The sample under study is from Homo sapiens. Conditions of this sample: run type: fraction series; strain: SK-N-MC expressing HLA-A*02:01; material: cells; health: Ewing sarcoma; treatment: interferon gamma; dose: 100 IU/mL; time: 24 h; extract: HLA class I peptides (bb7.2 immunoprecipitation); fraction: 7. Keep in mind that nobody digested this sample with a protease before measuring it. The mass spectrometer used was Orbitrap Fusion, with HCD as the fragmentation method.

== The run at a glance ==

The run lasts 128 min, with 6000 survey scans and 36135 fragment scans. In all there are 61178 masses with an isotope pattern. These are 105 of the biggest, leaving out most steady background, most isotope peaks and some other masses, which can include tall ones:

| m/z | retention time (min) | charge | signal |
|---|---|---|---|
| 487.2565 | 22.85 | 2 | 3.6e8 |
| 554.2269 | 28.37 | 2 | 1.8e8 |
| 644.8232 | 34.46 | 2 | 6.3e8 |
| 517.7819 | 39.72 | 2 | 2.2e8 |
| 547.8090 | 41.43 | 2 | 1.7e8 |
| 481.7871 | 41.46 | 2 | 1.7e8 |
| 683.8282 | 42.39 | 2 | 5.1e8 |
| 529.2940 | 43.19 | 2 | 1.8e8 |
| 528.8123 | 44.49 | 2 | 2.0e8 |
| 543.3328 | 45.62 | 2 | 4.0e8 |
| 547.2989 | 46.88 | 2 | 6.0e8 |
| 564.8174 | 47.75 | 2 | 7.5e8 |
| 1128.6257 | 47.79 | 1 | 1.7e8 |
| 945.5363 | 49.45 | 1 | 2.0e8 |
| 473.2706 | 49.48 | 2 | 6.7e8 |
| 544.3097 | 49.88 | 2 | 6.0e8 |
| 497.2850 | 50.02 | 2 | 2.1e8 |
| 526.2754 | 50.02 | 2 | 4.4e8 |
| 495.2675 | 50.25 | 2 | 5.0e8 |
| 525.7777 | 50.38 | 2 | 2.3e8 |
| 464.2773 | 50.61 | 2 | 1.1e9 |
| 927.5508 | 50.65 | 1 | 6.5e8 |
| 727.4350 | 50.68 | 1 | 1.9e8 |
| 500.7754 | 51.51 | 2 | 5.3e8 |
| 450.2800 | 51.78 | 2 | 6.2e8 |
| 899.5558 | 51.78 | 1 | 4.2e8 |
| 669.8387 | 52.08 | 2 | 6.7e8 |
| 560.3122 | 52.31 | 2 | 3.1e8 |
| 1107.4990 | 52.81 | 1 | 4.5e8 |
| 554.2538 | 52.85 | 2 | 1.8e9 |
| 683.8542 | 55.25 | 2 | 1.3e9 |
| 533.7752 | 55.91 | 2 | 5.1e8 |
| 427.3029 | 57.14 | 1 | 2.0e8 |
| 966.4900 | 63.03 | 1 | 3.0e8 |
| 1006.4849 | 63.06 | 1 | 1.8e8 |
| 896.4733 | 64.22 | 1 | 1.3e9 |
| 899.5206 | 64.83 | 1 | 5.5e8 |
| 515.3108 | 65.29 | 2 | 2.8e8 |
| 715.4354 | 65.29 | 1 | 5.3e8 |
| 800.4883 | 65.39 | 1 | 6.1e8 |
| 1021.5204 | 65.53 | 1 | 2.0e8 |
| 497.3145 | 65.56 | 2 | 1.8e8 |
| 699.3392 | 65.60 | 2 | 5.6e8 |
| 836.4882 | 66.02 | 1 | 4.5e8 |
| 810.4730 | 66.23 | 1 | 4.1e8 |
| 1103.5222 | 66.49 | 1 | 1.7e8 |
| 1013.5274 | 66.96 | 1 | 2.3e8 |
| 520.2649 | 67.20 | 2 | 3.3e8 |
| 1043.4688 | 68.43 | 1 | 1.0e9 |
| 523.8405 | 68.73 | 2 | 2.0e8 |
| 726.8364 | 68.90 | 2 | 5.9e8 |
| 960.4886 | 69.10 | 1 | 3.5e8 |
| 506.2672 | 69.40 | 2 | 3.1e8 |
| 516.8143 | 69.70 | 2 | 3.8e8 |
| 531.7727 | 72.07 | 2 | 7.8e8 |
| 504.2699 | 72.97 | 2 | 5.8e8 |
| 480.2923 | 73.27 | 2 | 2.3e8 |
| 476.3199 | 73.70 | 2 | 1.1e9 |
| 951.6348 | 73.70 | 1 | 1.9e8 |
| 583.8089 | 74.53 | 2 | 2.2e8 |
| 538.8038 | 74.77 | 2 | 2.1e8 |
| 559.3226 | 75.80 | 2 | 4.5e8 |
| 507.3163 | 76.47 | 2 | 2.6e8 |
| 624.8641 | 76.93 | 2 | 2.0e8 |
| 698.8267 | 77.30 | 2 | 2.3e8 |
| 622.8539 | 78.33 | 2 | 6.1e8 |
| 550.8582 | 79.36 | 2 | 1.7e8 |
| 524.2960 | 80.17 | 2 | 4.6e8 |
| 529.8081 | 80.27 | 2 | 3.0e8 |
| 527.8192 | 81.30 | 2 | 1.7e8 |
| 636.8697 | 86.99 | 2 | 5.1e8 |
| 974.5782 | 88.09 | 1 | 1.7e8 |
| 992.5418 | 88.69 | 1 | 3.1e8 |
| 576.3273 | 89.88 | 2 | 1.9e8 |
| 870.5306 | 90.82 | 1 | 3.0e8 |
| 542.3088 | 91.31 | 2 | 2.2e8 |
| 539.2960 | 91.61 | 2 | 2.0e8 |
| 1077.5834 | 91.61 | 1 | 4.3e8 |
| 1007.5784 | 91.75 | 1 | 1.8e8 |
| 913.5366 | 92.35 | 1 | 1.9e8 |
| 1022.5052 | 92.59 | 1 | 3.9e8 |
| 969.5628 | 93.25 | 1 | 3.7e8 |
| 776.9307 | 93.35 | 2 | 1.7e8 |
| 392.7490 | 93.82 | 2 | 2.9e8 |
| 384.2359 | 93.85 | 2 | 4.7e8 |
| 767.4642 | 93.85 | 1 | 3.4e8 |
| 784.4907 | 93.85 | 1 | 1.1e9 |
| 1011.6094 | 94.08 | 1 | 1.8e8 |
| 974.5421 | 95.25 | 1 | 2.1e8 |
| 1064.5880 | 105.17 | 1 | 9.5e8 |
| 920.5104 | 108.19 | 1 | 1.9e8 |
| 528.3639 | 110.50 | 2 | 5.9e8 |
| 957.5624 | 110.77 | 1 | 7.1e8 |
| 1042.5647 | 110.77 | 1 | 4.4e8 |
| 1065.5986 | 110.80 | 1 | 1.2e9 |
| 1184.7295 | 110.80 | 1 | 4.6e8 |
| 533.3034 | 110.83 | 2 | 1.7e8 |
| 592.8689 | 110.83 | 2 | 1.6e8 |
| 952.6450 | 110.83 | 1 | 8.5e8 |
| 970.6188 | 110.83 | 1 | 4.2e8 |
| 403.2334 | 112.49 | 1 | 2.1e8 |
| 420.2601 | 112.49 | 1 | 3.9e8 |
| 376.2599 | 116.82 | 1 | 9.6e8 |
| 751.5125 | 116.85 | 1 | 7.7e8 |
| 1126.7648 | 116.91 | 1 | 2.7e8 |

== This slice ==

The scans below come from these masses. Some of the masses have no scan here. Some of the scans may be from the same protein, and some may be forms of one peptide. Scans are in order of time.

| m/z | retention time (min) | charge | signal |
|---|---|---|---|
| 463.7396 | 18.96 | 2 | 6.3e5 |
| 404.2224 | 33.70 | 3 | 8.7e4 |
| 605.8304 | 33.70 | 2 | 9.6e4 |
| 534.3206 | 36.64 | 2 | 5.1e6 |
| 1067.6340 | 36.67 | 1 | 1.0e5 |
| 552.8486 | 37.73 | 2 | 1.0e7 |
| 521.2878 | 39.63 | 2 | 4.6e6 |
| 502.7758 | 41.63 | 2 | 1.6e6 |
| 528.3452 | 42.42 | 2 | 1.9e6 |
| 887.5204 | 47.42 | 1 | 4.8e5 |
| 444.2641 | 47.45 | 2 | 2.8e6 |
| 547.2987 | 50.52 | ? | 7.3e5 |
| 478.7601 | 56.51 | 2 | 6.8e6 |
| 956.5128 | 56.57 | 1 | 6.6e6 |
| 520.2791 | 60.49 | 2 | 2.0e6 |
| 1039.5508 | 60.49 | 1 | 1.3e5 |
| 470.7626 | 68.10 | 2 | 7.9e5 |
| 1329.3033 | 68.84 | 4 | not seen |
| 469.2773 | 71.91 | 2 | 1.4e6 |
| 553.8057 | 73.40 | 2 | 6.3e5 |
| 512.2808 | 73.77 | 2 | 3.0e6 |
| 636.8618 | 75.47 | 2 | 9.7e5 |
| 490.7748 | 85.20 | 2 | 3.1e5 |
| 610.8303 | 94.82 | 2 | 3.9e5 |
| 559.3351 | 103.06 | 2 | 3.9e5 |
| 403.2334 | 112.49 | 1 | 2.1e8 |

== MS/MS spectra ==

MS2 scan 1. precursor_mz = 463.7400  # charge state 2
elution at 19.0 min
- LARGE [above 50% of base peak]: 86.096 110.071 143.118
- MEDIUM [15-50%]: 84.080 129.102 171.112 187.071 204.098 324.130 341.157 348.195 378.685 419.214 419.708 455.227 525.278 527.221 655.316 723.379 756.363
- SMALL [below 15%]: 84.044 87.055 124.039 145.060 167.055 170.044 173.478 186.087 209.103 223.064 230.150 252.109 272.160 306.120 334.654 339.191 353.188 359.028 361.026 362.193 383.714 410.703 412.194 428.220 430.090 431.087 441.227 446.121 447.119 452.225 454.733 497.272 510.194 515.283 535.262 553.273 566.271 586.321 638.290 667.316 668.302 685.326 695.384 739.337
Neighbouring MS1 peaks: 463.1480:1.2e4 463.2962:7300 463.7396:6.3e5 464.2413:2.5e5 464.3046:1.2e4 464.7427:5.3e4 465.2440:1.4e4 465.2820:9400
Fragment annotation:
* 84.08 = imm K-NH3
* 86.10 = imm L/I
* 87.06 = imm N
* 110.07 = imm H
* 143.12 = a2
* 171.11 = b2
* 186.09 = y2-H2O
* 187.07 = y2-NH3
* 204.10 = y2
* 209.10 = int AH
* 230.15 = int TK
* 252.11 = int HN
* 272.16 = b3
* 324.13 = y3-NH3
* 341.16 = y3
* 353.19 = b7-H2O²⁺
* 362.19 = b7²⁺
* 378.69 = y7²⁺
* 410.70 = b8-NH3²⁺
* 412.19 = y4
* 419.21 = b8²⁺
* 452.23 = int KDAH
* 454.73 = precursor-H2O²⁺
* 455.23 = precursor-NH3²⁺
* 497.27 = b5-H2O
* 510.19 = y5-NH3
* 515.28 = b5
* 527.22 = y5
* 586.32 = b6
* 638.29 = y6-NH3
* 655.32 = y6
* 695.38 = a7
* 723.38 = b7
* 739.34 = y7-NH3
* 756.36 = y7
Suggested sequence: GLTKDAHNA
Match confidence: high, 99%

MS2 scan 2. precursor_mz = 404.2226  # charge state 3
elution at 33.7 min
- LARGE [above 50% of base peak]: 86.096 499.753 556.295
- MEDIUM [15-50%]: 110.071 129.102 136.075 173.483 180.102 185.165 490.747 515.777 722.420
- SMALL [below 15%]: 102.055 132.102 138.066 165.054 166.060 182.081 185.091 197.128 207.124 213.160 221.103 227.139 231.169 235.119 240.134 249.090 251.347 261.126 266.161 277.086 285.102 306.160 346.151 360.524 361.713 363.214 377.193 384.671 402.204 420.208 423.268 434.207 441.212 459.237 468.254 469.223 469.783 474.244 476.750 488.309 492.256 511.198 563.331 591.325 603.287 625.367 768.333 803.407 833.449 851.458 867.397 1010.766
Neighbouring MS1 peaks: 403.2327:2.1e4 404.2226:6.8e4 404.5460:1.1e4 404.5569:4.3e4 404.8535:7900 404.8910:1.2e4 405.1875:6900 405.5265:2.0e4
Fragment annotation:
* 86.10 = imm L/I
* 102.06 = imm E
* 110.07 = imm H
* 132.10 = y1
* 185.17 = a2
* 207.12 = int PH-CO
* 213.16 = b2
* 231.17 = y2
* 235.12 = int PH
* 249.09 = int M(ox)E-CO
* 261.13 = int IM(ox)
* 266.16 = int HK
* 277.09 = int M(ox)E
* 361.71 = y6²⁺
* 363.21 = int PHK
* 488.31 = y4
* 490.75 = b8²⁺
* 492.26 = int EPHK
* 499.75 = y8²⁺
* 511.20 = int M(ox)EPH
* 556.30 = y9²⁺
* 591.33 = int PHKEV
* 625.37 = y5
* 722.42 = y6
Suggested sequence: VIM(ox)EPHKEVL
Match confidence: high, 99%

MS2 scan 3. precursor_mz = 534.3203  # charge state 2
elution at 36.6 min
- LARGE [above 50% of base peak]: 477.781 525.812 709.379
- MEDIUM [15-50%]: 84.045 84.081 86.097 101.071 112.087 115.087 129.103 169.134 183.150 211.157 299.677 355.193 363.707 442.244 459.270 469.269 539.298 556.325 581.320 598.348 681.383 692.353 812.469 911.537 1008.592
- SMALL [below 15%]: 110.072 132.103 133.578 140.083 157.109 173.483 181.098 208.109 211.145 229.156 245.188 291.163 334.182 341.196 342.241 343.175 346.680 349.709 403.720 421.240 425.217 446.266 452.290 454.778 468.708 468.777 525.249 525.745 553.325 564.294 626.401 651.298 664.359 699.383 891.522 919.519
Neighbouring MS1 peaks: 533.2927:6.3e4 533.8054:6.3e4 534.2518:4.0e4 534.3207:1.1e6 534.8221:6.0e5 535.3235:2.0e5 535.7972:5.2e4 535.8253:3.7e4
Fragment annotation:
* 84.05 = imm E-H2O
* 86.10 = imm L/I
* 101.07 = imm Q
* 112.09 = imm R-NH3
* 132.10 = y1
* 183.15 = int PL-CO
* 211.15 = int PL
* 245.19 = y2
* 291.16 = b5-NH3²⁺
* 299.68 = b5²⁺
* 342.24 = y3
* 343.18 = int GER
* 355.19 = b6-NH3²⁺
* 363.71 = b6²⁺
* 403.72 = b7-NH3²⁺
* 425.22 = b4-NH3
* 442.24 = b4
* 452.29 = y4-H2O
* 468.78 = b8²⁺
* 525.81 = precursor-NH3²⁺
* 581.32 = b5-NH3
* 598.35 = b5
* 626.40 = y5
* 709.38 = b6-NH3
* 812.47 = y7
* 911.54 = y8
* 919.52 = b8-NH3
Suggested sequence: RVGERQPLL
Match confidence: high, 99%

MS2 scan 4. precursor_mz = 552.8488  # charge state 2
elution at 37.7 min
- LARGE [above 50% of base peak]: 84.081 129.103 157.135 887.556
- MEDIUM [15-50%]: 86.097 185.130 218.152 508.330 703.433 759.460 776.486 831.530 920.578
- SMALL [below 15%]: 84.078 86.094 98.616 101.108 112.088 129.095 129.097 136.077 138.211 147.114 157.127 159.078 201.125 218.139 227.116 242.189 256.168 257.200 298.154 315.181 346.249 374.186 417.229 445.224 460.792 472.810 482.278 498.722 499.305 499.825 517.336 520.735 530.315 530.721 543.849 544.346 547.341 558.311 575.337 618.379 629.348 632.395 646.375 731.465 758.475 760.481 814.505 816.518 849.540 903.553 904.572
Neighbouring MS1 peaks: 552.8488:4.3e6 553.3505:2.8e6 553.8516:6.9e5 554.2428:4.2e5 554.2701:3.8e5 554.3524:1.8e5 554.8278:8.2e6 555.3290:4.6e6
Fragment annotation:
* 84.08 = imm K-NH3
* 86.10 = imm L/I
* 101.11 = imm K
* 112.09 = imm R-NH3
* 157.14 = a2
* 159.08 = int AS
* 185.13 = b2
* 201.13 = y2-NH3
* 218.15 = y2
* 242.19 = int LK
* 256.17 = b3
* 257.20 = int KK
* 315.18 = b6-NH3²⁺
* 346.25 = y3
* 460.79 = y8²⁺
* 482.28 = b5-NH3
* 499.31 = b5
* 508.33 = b9²⁺
* 517.34 = y9²⁺
* 543.85 = precursor-H2O²⁺
* 544.35 = precursor-NH3²⁺
* 618.38 = a6
* 629.35 = b6-NH3
* 646.38 = b6
* 731.47 = a7
* 759.46 = b7
* 831.53 = y7-H2O
* 849.54 = y7
* 887.56 = b8
* 903.55 = y8-NH3
* 920.58 = y8
Suggested sequence: ALASRFLKKA
Match confidence: high, 99%

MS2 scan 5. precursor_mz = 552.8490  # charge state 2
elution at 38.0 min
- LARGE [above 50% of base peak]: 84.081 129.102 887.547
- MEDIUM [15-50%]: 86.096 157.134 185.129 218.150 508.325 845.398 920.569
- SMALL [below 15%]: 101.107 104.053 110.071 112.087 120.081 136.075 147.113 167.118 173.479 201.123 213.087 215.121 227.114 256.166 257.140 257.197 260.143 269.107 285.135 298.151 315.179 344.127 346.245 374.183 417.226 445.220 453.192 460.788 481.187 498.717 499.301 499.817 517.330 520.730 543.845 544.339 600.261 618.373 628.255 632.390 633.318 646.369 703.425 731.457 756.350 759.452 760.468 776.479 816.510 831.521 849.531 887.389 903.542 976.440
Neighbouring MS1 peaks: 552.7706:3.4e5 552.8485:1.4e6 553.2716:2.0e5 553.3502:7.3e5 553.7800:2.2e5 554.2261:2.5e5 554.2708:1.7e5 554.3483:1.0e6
The same precursor as scan 4 and at about the same time. Recurring here: scan 4's b8, b9²⁺, y2, y3, y7, y8, y8²⁺ and y9²⁺.
Fragment annotation:
* 84.08 = imm K-NH3
* 86.10 = imm L/I
* 101.11 = imm K
* 112.09 = imm R-NH3
* 120.08 = imm F
* 157.13 = a2
* 167.12 = b2-H2O
* 185.13 = b2
* 201.12 = y2-NH3
* 218.15 = y2
* 256.17 = b3
* 257.20 = int KK
* 315.18 = int ASR
* 346.25 = y3
* 460.79 = y8²⁺
* 499.30 = b5
* 508.33 = b9²⁺
* 517.33 = y9²⁺
* 543.85 = precursor-H2O²⁺
* 544.34 = precursor-NH3²⁺
* 618.37 = a6
* 646.37 = b6
* 731.46 = a7
* 759.45 = b7
* 831.52 = y7-H2O
* 849.53 = y7
* 887.55 = b8
* 903.54 = y8-NH3
* 920.57 = y8
Suggested sequence: ALASRFLKKA
Match confidence: high, 99%
Probably co-isolated: KMPDMHFKA, charge 2, m/z 552.77; its peaks: b2 260.14, y5 633.32, y7 845.40, b7 887.39, y8 976.44

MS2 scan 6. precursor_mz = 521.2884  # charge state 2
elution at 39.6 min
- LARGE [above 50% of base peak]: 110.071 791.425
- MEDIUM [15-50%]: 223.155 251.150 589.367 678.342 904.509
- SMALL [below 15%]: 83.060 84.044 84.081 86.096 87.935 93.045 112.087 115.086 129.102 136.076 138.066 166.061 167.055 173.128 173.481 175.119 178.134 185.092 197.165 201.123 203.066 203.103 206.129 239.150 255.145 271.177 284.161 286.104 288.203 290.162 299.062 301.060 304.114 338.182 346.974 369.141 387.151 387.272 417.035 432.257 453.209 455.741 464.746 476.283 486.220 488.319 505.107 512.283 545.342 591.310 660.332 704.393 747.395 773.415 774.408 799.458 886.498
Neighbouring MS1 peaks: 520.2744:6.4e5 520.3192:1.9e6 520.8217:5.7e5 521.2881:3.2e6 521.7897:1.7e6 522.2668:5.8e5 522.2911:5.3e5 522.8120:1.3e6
Fragment annotation:
* 86.10 = imm L/I
* 110.07 = imm H
* 112.09 = imm R-NH3
* 173.13 = int LS-CO
* 185.09 = int TT-H2O
* 201.12 = int LS
* 203.07 = int SD
* 203.10 = int TT
* 223.16 = a2
* 251.15 = b2
* 271.18 = y2-NH3
* 286.10 = int SDT-H2O
* 288.20 = y2
* 304.11 = int SDT
* 338.18 = b3
* 387.27 = y3
* 453.21 = b4
* 455.74 = b8²⁺
* 488.32 = y4
* 512.28 = precursor-H2O²⁺
* 589.37 = y5
* 704.39 = y6
* 773.42 = y7-H2O
* 791.43 = y7
* 886.50 = y8-H2O
* 904.51 = y8
Suggested sequence: HLSDTTVRL
Match confidence: high, 99%

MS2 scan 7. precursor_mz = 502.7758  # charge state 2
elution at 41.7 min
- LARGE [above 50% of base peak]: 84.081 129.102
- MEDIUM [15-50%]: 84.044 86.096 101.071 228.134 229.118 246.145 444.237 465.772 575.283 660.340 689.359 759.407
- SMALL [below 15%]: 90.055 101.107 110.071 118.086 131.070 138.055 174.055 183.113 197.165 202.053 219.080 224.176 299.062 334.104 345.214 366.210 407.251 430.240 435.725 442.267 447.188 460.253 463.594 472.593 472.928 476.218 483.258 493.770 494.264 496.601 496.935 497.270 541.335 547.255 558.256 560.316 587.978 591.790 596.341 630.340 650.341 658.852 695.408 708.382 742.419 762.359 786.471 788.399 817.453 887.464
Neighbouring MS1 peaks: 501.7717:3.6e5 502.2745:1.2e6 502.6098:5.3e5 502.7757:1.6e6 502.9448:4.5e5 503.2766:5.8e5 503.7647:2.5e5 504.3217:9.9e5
Fragment annotation:
* 84.04 = imm E-H2O
* 84.08 = imm K-NH3
* 86.10 = imm L/I
* 101.07 = imm Q
* 101.11 = imm K
* 118.09 = y1
* 219.08 = b2
* 228.13 = y2-H2O
* 229.12 = y2-NH3
* 246.15 = y2
* 345.21 = y3
* 435.73 = b8-NH3²⁺
* 442.27 = int KEAL
* 444.24 = b8²⁺
* 476.22 = b4
* 483.26 = b5-CH4SO
* 493.77 = precursor-H2O²⁺
* 494.26 = precursor-NH3²⁺
* 547.26 = b5
* 596.34 = b6-CH4SO
* 660.34 = b6
* 695.41 = b7-CH4SO
* 759.41 = b7
* 786.47 = y7
* 887.46 = b8
Suggested sequence: AM(ox)KEALVQV
Match confidence: high, 99%

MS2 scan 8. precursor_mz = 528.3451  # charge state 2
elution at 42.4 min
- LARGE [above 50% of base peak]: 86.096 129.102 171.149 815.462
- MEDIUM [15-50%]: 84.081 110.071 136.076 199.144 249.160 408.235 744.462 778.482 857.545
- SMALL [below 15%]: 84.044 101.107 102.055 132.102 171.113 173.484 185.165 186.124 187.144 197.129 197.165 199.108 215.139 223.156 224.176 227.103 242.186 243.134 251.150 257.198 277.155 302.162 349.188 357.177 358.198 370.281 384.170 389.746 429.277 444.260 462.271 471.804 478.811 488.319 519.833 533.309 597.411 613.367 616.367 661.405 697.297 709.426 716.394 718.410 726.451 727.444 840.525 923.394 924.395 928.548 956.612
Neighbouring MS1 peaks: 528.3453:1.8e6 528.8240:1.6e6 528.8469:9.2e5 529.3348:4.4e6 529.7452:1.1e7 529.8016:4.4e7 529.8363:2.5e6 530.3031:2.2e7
Fragment annotation:
* 84.04 = imm E-H2O
* 84.08 = imm K-NH3
* 86.10 = imm L/I
* 101.11 = imm K
* 102.06 = imm E
* 132.10 = y1
* 171.15 = a2
* 199.14 = b2
* 243.13 = y2-H2O
* 357.18 = y3-H2O
* 370.28 = int IKK
* 429.28 = y7²⁺
* 478.81 = y8²⁺
* 519.83 = precursor-NH3²⁺
* 616.37 = y5
* 726.45 = y6-H2O
* 744.46 = y6
* 840.53 = y7-NH3
* 857.55 = y7
* 956.61 = y8
Suggested sequence: VVIKKLNEI
Match confidence: high, 99%
Probably co-isolated: HVM(ox)PDTPEI, charge 2, m/z 527.75; its peaks: y3 358.20, b3 384.17, b6 697.30, b8 923.39

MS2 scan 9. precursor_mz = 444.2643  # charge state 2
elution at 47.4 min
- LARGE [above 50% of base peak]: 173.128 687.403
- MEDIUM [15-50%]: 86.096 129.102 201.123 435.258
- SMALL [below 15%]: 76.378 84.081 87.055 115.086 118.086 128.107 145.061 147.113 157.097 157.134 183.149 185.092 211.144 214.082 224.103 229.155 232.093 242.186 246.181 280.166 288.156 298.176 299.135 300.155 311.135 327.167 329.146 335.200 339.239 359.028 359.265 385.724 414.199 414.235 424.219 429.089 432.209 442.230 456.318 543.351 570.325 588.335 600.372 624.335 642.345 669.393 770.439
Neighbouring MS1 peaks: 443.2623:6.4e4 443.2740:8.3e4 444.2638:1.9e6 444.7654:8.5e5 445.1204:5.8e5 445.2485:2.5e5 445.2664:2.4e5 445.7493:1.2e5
Fragment annotation:
* 84.08 = imm K-NH3
* 86.10 = imm L/I
* 118.09 = y1
* 145.06 = int SG
* 157.10 = int SP-CO
* 173.13 = a2
* 183.15 = int PL-CO
* 185.09 = int SP
* 201.12 = b2
* 211.14 = int PL
* 214.08 = int SGS-H2O
* 229.16 = y2-NH3
* 232.09 = int SGS
* 242.19 = int LK
* 246.18 = y2
* 280.17 = int SPL-H2O
* 288.16 = b3
* 298.18 = int SPL
* 327.17 = b4-H2O
* 329.15 = int SGSP
* 335.20 = y7-H2O²⁺
* 339.24 = int PLK
* 359.27 = y3
* 385.72 = b8²⁺
* 414.20 = b5-H2O
* 432.21 = b5
* 435.26 = precursor-H2O²⁺
* 456.32 = y4
* 543.35 = y5
* 600.37 = y6
* 624.34 = b7-H2O
* 642.35 = b7
* 669.39 = y7-H2O
* 687.40 = y7
* 770.44 = b8
Suggested sequence: SLSGSPLKV
Match confidence: high, 99%

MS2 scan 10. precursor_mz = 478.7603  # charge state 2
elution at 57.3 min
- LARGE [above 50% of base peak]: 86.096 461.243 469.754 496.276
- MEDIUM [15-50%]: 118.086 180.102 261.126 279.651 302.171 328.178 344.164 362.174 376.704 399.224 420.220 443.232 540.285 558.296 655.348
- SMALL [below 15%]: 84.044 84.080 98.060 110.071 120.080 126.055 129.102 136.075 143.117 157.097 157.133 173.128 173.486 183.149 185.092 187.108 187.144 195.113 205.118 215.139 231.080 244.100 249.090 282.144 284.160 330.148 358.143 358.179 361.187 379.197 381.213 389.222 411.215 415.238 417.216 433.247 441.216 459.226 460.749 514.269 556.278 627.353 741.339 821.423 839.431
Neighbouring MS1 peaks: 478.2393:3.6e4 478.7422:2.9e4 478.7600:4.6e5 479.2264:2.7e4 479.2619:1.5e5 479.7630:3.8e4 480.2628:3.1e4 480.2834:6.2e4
Fragment annotation:
* 86.10 = imm L/I
* 118.09 = y1
* 157.10 = int PS-CO
* 185.09 = int PS
* 187.11 = y2-H2O
* 195.11 = int PP
* 205.12 = y2
* 231.08 = int M(ox)T-H2O
* 249.09 = int M(ox)T
* 261.13 = b2
* 282.14 = int PPS
* 284.16 = y3-H2O
* 302.17 = y3
* 344.16 = b3-H2O
* 362.17 = b3
* 379.20 = int PPPS
* 381.21 = y4-H2O
* 399.22 = y4
* 433.25 = a4
* 443.23 = b4-H2O
* 461.24 = b4
* 469.75 = precursor-H2O²⁺
* 496.28 = y5
* 540.29 = b5-H2O
* 558.30 = b5
* 627.35 = a6
* 655.35 = b6
* 821.42 = b8-H2O
* 839.43 = b8
Suggested sequence: IM(ox)TVPPPSV
Match confidence: high, 99%

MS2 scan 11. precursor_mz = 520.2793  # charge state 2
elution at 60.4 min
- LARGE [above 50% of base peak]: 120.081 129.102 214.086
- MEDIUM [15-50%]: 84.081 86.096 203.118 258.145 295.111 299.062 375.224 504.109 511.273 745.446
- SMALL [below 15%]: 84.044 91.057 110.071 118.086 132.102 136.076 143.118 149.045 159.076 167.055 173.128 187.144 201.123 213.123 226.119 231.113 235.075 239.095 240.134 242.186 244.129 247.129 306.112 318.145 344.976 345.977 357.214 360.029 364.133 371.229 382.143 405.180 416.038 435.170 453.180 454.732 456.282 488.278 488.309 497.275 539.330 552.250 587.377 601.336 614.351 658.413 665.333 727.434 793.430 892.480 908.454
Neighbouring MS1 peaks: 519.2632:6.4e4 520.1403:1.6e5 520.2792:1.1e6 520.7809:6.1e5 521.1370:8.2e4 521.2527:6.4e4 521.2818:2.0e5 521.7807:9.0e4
Fragment annotation:
* 84.08 = imm K-NH3
* 86.10 = imm L/I
* 120.08 = imm F
* 132.10 = y1
* 159.08 = int SA
* 231.11 = b2-CH4SO
* 235.08 = int M(ox)S
* 240.13 = int SAV-H2O
* 242.19 = int IK
* 244.13 = int KD
* 247.13 = y2
* 258.15 = int SAV
* 295.11 = b2
* 306.11 = int M(ox)SA
* 318.15 = b3-CH4SO
* 357.21 = y3-H2O
* 364.13 = b3-H2O
* 371.23 = int SAVI
* 375.22 = y3
* 382.14 = b3
* 405.18 = int M(ox)SAV
* 435.17 = b4-H2O
* 453.18 = b4
* 454.73 = b8²⁺
* 456.28 = int VIKD
* 488.28 = precursor-CH4SO²⁺
* 488.31 = y4
* 511.27 = precursor-H2O²⁺
* 552.25 = b5
* 587.38 = y5
* 601.34 = b6-CH4SO
* 658.41 = y6
* 665.33 = b6
* 727.43 = y7-H2O
* 745.45 = y7
* 793.43 = b7
* 892.48 = y8
* 908.45 = b8
Suggested sequence: FM(ox)SAVIKDL
Match confidence: high, 99%

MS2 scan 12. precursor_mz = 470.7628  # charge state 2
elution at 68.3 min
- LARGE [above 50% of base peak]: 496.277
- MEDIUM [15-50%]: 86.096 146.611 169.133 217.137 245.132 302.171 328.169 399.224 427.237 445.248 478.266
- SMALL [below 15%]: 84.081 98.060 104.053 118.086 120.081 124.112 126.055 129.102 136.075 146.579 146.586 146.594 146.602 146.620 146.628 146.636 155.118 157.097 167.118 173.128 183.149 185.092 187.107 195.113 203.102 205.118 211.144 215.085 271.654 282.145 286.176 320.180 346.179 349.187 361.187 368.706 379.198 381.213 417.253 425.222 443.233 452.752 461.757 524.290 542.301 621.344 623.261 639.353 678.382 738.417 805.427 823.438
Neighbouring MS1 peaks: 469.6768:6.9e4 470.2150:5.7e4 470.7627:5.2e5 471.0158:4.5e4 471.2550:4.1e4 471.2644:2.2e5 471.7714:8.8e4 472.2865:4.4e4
Relative to scan 10, the neutral mass is about 15.99 Da lighter. The peaks in common include scan 10's y1, y2, y3, y4 and y5. Shifted by that mass: that scan's b2 to 245.13, b3 to 346.18, b4 to 445.25, b5 to 542.30, b6 to 639.35.
Fragment annotation:
* 86.10 = imm L/I
* 104.05 = imm M
* 118.09 = y1
* 157.10 = int PS-CO
* 167.12 = int PP-CO
* 185.09 = int PS
* 187.11 = y2-H2O
* 195.11 = int PP
* 205.12 = y2
* 217.14 = a2
* 245.13 = b2
* 282.15 = int PPS
* 302.17 = y3
* 328.17 = b3-H2O
* 346.18 = b3
* 379.20 = int PPPS
* 381.21 = y4-H2O
* 399.22 = y4
* 417.25 = a4
* 427.24 = b4-H2O
* 445.25 = b4
* 461.76 = precursor-H2O²⁺
* 478.27 = y5-H2O
* 496.28 = y5
* 524.29 = b5-H2O
* 542.30 = b5
* 621.34 = b6-H2O
* 639.35 = b6
* 678.38 = y7-H2O
* 805.43 = b8-H2O
* 823.44 = b8
Suggested sequence: IMTVPPPSV
Match confidence: high, 99%

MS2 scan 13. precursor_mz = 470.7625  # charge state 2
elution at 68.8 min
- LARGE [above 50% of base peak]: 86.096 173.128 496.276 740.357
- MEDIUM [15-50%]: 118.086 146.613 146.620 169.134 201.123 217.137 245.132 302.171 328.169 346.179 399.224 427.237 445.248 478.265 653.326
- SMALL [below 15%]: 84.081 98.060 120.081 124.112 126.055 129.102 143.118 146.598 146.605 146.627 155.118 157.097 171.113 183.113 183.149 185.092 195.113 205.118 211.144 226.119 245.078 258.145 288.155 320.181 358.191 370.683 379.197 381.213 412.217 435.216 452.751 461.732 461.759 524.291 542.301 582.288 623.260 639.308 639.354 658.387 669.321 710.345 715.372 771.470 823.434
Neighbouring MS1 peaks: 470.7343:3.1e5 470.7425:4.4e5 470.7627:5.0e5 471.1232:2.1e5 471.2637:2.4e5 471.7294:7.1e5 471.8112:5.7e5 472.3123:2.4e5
The same precursor as scan 12 and at about the same time. Recurring here: scan 12's b5, b6, b8, y1, y2, y3, y4 and y5.
Fragment annotation:
* 86.10 = imm L/I
* 118.09 = y1
* 157.10 = int PS-CO
* 173.13 = int TV-CO
* 183.11 = int TV-H2O
* 185.09 = int PS
* 195.11 = int PP
* 201.12 = int TV
* 205.12 = y2
* 217.14 = a2
* 245.13 = b2
* 302.17 = y3
* 328.17 = b3-H2O
* 346.18 = b3
* 379.20 = int PPPS
* 381.21 = y4-H2O
* 399.22 = y4
* 427.24 = b4-H2O
* 445.25 = b4
* 461.76 = precursor-H2O²⁺
* 478.27 = y5-H2O
* 496.28 = y5
* 524.29 = b5-H2O
* 542.30 = b5
* 639.35 = b6
* 823.43 = b8
Suggested sequence: IMTVPPPSV
Match confidence: high, 99%

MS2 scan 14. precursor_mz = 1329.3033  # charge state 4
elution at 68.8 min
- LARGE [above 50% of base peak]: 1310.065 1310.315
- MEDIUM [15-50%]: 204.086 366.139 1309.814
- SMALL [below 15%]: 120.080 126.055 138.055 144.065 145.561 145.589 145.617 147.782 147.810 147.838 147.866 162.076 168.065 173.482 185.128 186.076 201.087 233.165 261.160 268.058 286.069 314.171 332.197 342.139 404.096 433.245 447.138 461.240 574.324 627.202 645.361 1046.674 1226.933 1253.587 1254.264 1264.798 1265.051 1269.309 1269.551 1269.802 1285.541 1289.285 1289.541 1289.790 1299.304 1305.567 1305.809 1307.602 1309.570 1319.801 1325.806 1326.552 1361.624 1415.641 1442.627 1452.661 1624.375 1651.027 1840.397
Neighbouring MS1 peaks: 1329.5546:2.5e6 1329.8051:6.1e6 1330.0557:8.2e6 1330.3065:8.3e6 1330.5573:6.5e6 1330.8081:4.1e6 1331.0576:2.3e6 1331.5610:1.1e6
Fragment annotation: no ion series assigned
Suggested sequence: not identified

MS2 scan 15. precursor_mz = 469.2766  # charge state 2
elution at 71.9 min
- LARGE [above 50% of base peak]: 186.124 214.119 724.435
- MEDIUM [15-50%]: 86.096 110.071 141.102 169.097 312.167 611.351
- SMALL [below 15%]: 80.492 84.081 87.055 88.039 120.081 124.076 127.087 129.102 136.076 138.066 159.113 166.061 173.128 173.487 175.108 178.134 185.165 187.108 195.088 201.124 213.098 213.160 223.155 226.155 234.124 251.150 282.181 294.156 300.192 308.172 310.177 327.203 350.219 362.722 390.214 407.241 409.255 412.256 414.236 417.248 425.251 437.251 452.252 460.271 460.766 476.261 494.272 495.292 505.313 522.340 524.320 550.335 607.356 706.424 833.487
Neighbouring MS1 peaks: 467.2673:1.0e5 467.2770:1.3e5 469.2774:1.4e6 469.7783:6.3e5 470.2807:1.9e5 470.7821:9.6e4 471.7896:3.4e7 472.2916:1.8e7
Fragment annotation:
* 86.10 = imm L/I
* 87.06 = a1
* 110.07 = imm H
* 159.11 = int SV-CO
* 169.10 = int SV-H2O
* 173.13 = int LS-CO
* 175.11 = y2
* 185.17 = int VL-CO
* 186.12 = a2
* 187.11 = int SV
* 195.09 = int HG
* 201.12 = int LS
* 213.16 = int VL
* 214.12 = b2
* 223.16 = int LH-CO
* 251.15 = int LH
* 282.18 = int VLS-H2O
* 294.16 = y3-H2O
* 300.19 = int VLS
* 308.17 = int LHG
* 310.18 = b3-NH3
* 312.17 = y3
* 327.20 = b3
* 350.22 = int VLH
* 362.72 = y7²⁺
* 407.24 = y4-H2O
* 412.26 = y8²⁺
* 414.24 = b4
* 425.25 = y4
* 437.25 = int SVLH
* 460.27 = precursor-H2O²⁺
* 460.77 = precursor-NH3²⁺
* 495.29 = b5-H2O
* 524.32 = y5
* 611.35 = y6
* 706.42 = y7-H2O
* 724.44 = y7
Suggested sequence: NVLSVLHGV
Match confidence: high, 99%

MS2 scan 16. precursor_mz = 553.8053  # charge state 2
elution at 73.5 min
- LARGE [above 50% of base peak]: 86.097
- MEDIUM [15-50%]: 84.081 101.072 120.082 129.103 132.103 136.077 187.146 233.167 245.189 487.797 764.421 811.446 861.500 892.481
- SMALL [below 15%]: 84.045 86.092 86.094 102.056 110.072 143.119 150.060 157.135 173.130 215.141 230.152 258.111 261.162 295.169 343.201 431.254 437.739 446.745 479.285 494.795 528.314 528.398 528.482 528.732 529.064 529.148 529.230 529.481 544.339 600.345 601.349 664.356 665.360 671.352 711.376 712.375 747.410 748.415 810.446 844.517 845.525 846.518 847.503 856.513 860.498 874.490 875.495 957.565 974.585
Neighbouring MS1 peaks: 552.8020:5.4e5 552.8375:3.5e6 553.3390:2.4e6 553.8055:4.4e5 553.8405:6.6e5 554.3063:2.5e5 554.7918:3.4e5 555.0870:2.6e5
Fragment annotation:
* 84.05 = imm Q-NH3
* 86.10 = imm L/I
* 101.07 = imm Q
* 120.08 = imm F
* 150.06 = y1
* 187.15 = a2
* 215.14 = b2
* 343.20 = b3
* 437.74 = y7-H2O²⁺
* 446.75 = y7²⁺
* 479.29 = b8²⁺
* 764.42 = y6
* 856.51 = b7
* 892.48 = y7
* 957.57 = b8
Suggested sequence: TLQPRLFTM
Match confidence: high, 98%

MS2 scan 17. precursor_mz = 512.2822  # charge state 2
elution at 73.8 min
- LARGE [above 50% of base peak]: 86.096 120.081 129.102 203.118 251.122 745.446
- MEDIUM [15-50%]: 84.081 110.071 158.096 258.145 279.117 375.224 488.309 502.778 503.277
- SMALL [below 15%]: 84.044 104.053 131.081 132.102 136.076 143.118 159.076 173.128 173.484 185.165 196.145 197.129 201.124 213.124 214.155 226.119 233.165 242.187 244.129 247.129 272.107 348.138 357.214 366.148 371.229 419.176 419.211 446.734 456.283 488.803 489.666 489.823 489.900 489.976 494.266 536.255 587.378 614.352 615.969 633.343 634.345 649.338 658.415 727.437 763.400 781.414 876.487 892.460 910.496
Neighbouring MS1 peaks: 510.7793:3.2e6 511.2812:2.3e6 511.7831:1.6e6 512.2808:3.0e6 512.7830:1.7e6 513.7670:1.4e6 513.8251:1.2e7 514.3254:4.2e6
Relative to scan 11, this peptide measures about 15.99 Da lighter. Recurring here: that scan's y1, y2, y3, y4, y5, y6 and y7. Moved by the same mass: that scan's b2 to 279.12, b3 to 366.15, b5 to 536.26, b6 to 649.34, b8 to 892.46.
Fragment annotation:
* 84.08 = imm K-NH3
* 86.10 = imm L/I
* 104.05 = imm M
* 120.08 = imm F
* 131.08 = int SA-CO
* 132.10 = y1
* 159.08 = int SA
* 242.19 = int IK
* 244.13 = int KD
* 247.13 = y2
* 251.12 = a2
* 258.15 = int SAV
* 279.12 = b2
* 348.14 = b3-H2O
* 357.21 = y3-H2O
* 366.15 = b3
* 371.23 = int SAVI
* 375.22 = y3
* 419.18 = b4-H2O
* 446.73 = b8²⁺
* 456.28 = int VIKD
* 488.31 = y4
* 503.28 = precursor-H2O²⁺
* 536.26 = b5
* 587.38 = y5
* 649.34 = b6
* 658.42 = y6
* 727.44 = y7-H2O
* 745.45 = y7
* 876.49 = y8
* 892.46 = b8
Suggested sequence: FMSAVIKDL
Match confidence: high, 99%

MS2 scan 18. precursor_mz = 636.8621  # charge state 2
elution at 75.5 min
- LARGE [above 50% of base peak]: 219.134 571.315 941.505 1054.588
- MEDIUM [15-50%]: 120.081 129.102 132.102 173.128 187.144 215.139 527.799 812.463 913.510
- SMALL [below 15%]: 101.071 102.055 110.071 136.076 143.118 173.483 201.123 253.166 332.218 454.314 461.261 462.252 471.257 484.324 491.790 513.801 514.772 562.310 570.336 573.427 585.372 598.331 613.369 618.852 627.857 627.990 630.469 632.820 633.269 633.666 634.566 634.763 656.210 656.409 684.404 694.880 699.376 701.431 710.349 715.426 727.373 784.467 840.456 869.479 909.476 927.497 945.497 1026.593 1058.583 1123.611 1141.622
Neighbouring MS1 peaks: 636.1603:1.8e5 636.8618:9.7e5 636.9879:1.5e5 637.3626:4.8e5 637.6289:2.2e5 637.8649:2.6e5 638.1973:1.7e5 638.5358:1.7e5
Fragment annotation:
* 101.07 = imm Q
* 102.06 = imm E
* 132.10 = y1
* 187.14 = a2
* 201.12 = y2-H2O
* 215.14 = b2
* 219.13 = y2
* 332.22 = y3
* 461.26 = y4
* 462.25 = b8-H2O²⁺
* 471.26 = b8²⁺
* 484.32 = b4
* 527.80 = b9²⁺
* 562.31 = b10-H2O²⁺
* 571.32 = b10²⁺
* 585.37 = a5
* 613.37 = b5
* 627.86 = precursor-H2O²⁺
* 656.41 = a6
* 684.40 = b6
* 784.47 = a7
* 812.46 = b7
* 913.51 = a8
* 927.50 = y8-H2O
* 941.51 = b8
* 945.50 = y8
* 1026.59 = a9
* 1054.59 = b9
* 1058.58 = y9
* 1123.61 = b10-H2O
* 1141.62 = b10
Suggested sequence: TLLREAQELSL
Match confidence: high, 99%

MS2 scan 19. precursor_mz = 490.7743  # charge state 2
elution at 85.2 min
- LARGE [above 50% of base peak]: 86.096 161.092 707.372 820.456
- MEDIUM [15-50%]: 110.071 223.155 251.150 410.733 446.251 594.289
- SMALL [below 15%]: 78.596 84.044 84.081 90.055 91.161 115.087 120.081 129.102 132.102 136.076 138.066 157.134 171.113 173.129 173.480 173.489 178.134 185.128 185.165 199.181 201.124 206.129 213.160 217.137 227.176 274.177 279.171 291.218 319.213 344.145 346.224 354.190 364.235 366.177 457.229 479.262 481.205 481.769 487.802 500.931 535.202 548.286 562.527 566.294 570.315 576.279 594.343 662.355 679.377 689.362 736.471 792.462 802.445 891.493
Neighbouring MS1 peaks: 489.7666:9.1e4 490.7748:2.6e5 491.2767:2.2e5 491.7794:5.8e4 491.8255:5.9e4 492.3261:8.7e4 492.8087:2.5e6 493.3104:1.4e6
Fragment annotation:
* 86.10 = imm L/I
* 90.06 = y1
* 110.07 = imm H
* 157.13 = int LA-CO
* 161.09 = y2
* 185.13 = int LA
* 199.18 = int LI-CO
* 223.16 = a2
* 227.18 = int LI
* 251.15 = b2
* 274.18 = y3
* 344.15 = int IDD
* 346.22 = b3-H2O
* 354.19 = b6²⁺
* 364.24 = b3
* 410.73 = b7²⁺
* 446.25 = b8²⁺
* 457.23 = int LIDD
* 479.26 = b4
* 481.77 = precursor-H2O²⁺
* 566.29 = a5
* 576.28 = b5-H2O
* 594.29 = b5
* 679.38 = a6
* 689.36 = b6-H2O
* 707.37 = b6
* 792.46 = a7
* 802.45 = b7-H2O
* 820.46 = b7
* 891.49 = b8
Suggested sequence: HLIDDLLAA
Match confidence: high, 99%

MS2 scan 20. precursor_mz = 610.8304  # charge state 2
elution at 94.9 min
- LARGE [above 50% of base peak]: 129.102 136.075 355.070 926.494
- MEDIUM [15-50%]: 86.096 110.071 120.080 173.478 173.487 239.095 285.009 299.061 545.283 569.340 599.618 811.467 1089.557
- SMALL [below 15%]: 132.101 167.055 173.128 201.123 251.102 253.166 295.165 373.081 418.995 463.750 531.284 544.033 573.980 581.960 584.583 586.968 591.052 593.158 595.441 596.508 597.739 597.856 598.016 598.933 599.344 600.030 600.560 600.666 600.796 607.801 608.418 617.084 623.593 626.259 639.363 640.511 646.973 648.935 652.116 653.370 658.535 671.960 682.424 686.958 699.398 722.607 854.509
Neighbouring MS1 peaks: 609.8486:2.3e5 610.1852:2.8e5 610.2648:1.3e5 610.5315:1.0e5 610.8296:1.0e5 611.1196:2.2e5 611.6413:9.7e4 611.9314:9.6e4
Fragment annotation:
* 86.10 = imm L/I
* 132.10 = y1
* 136.08 = imm Y
* 253.17 = b2-NH3
* 295.17 = y2
* 463.75 = b8²⁺
* 545.28 = b9²⁺
* 569.34 = b5
* 682.42 = b6
* 811.47 = b7
* 926.49 = b8
* 1089.56 = b9
Suggested sequence: RILADLEDYL
Match confidence: high, 98%

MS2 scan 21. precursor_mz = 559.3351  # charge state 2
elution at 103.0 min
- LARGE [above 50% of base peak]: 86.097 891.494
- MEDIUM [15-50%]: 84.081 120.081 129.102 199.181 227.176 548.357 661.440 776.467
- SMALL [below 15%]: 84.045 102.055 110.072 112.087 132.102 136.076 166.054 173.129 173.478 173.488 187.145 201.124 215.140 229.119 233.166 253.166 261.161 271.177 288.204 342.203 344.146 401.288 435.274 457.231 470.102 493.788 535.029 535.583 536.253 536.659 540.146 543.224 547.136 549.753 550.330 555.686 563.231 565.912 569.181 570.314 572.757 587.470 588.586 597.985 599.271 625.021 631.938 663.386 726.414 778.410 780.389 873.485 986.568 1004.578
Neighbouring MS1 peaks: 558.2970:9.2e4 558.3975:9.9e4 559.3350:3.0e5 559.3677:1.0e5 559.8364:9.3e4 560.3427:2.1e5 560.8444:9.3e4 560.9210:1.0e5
Fragment annotation:
* 86.10 = imm L/I
* 112.09 = imm R-NH3
* 120.08 = imm F
* 132.10 = y1
* 199.18 = a2
* 201.12 = int LD-CO
* 227.18 = b2
* 229.12 = int LD
* 233.17 = int IF-CO
* 261.16 = int IF
* 271.18 = y2-NH3
* 288.20 = y2
* 342.20 = b3
* 344.15 = int LDD
* 401.29 = y3
* 457.23 = b4
* 493.79 = b8²⁺
* 548.36 = y4
* 550.33 = precursor-H2O²⁺
* 570.31 = b5
* 661.44 = y5
* 776.47 = y6
* 873.49 = y7-H2O
* 891.49 = y7
* 986.57 = b8
* 1004.58 = y8
Suggested sequence: LLDDIFIRL
Match confidence: high, 99%

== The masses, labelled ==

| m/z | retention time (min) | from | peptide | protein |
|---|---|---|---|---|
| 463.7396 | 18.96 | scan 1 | GLTKDAHNA | EIF3CL (or a close relative) |
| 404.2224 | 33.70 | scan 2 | VIM(ox)EPHKEVL | TRRAP |
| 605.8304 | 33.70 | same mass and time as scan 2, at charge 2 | VIM(ox)EPHKEVL | TRRAP |
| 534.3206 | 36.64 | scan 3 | RVGERQPLL | EIF3CL (or a close relative) |
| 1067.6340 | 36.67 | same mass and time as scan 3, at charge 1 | RVGERQPLL | EIF3CL (or a close relative) |
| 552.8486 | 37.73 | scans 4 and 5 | ALASRFLKKA | EIF3CL (or a close relative) |
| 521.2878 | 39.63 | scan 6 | HLSDTTVRL | XRRA1 |
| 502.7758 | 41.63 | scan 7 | AM(ox)KEALVQV | TRRAP |
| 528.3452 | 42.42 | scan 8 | VVIKKLNEI | EIF3CL (or a close relative) |
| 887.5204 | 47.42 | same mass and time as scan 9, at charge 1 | SLSGSPLKV | BAZ1B |
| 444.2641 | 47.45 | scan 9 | SLSGSPLKV | BAZ1B |
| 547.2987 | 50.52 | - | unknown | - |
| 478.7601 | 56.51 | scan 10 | IM(ox)TVPPPSV | TRABD |
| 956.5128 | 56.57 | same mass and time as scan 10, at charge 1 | IM(ox)TVPPPSV | TRABD |
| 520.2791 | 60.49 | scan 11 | FM(ox)SAVIKDL | TRRAP |
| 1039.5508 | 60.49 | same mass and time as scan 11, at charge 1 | FM(ox)SAVIKDL | TRRAP |
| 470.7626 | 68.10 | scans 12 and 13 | IMTVPPPSV | TRABD |
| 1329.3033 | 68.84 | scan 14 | unknown | - |
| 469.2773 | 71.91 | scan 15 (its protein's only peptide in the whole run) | NVLSVLHGV | SLC25A26 (rests on one peptide) |
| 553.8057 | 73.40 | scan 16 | TLQPRLFTM | TRRAP |
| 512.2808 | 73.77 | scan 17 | FMSAVIKDL | TRRAP |
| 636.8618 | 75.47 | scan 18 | TLLREAQELSL | TRABD |
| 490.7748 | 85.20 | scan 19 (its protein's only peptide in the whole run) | HLIDDLLAA | FHAD1 (rests on one peptide) |
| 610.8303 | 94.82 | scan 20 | RILADLEDYL | EIF3CL (or a close relative) |
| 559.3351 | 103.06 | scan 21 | LLDDIFIRL | XRRA1 |
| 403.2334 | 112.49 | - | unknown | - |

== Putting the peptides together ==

- Scans 1, 3, 4, 5, 8 and 20: 5 peptides of Eukaryotic translation initiation factor 3 subunit C-like protein (EIF3CL, B5ME19). These scans cover residues 108-117, 251-260, 329-337, 625-633 and 720-728 of its 914 residues. Each could also come from a close relative.
- Scans 2, 7, 11, 16 and 17: 4 peptides of Transformation/transcription domain-associated protein (TRRAP, Q9Y4A5). These scans cover residues 1026-1034, 1277-1286, 1317-1325 and 2864-2872 of its 3859 residues.
- Scans 6 and 21: 2 peptides of X-ray radiation resistance-associated protein 1 (XRRA1, Q6P2D8). These scans cover residues 540-548 and 689-697 of its 792 residues.
- Scans 10, 12, 13 and 18: 2 peptides of TraB domain-containing protein (TRABD, Q9H4I3). These scans cover residues 121-131 and 317-325 of its 376 residues.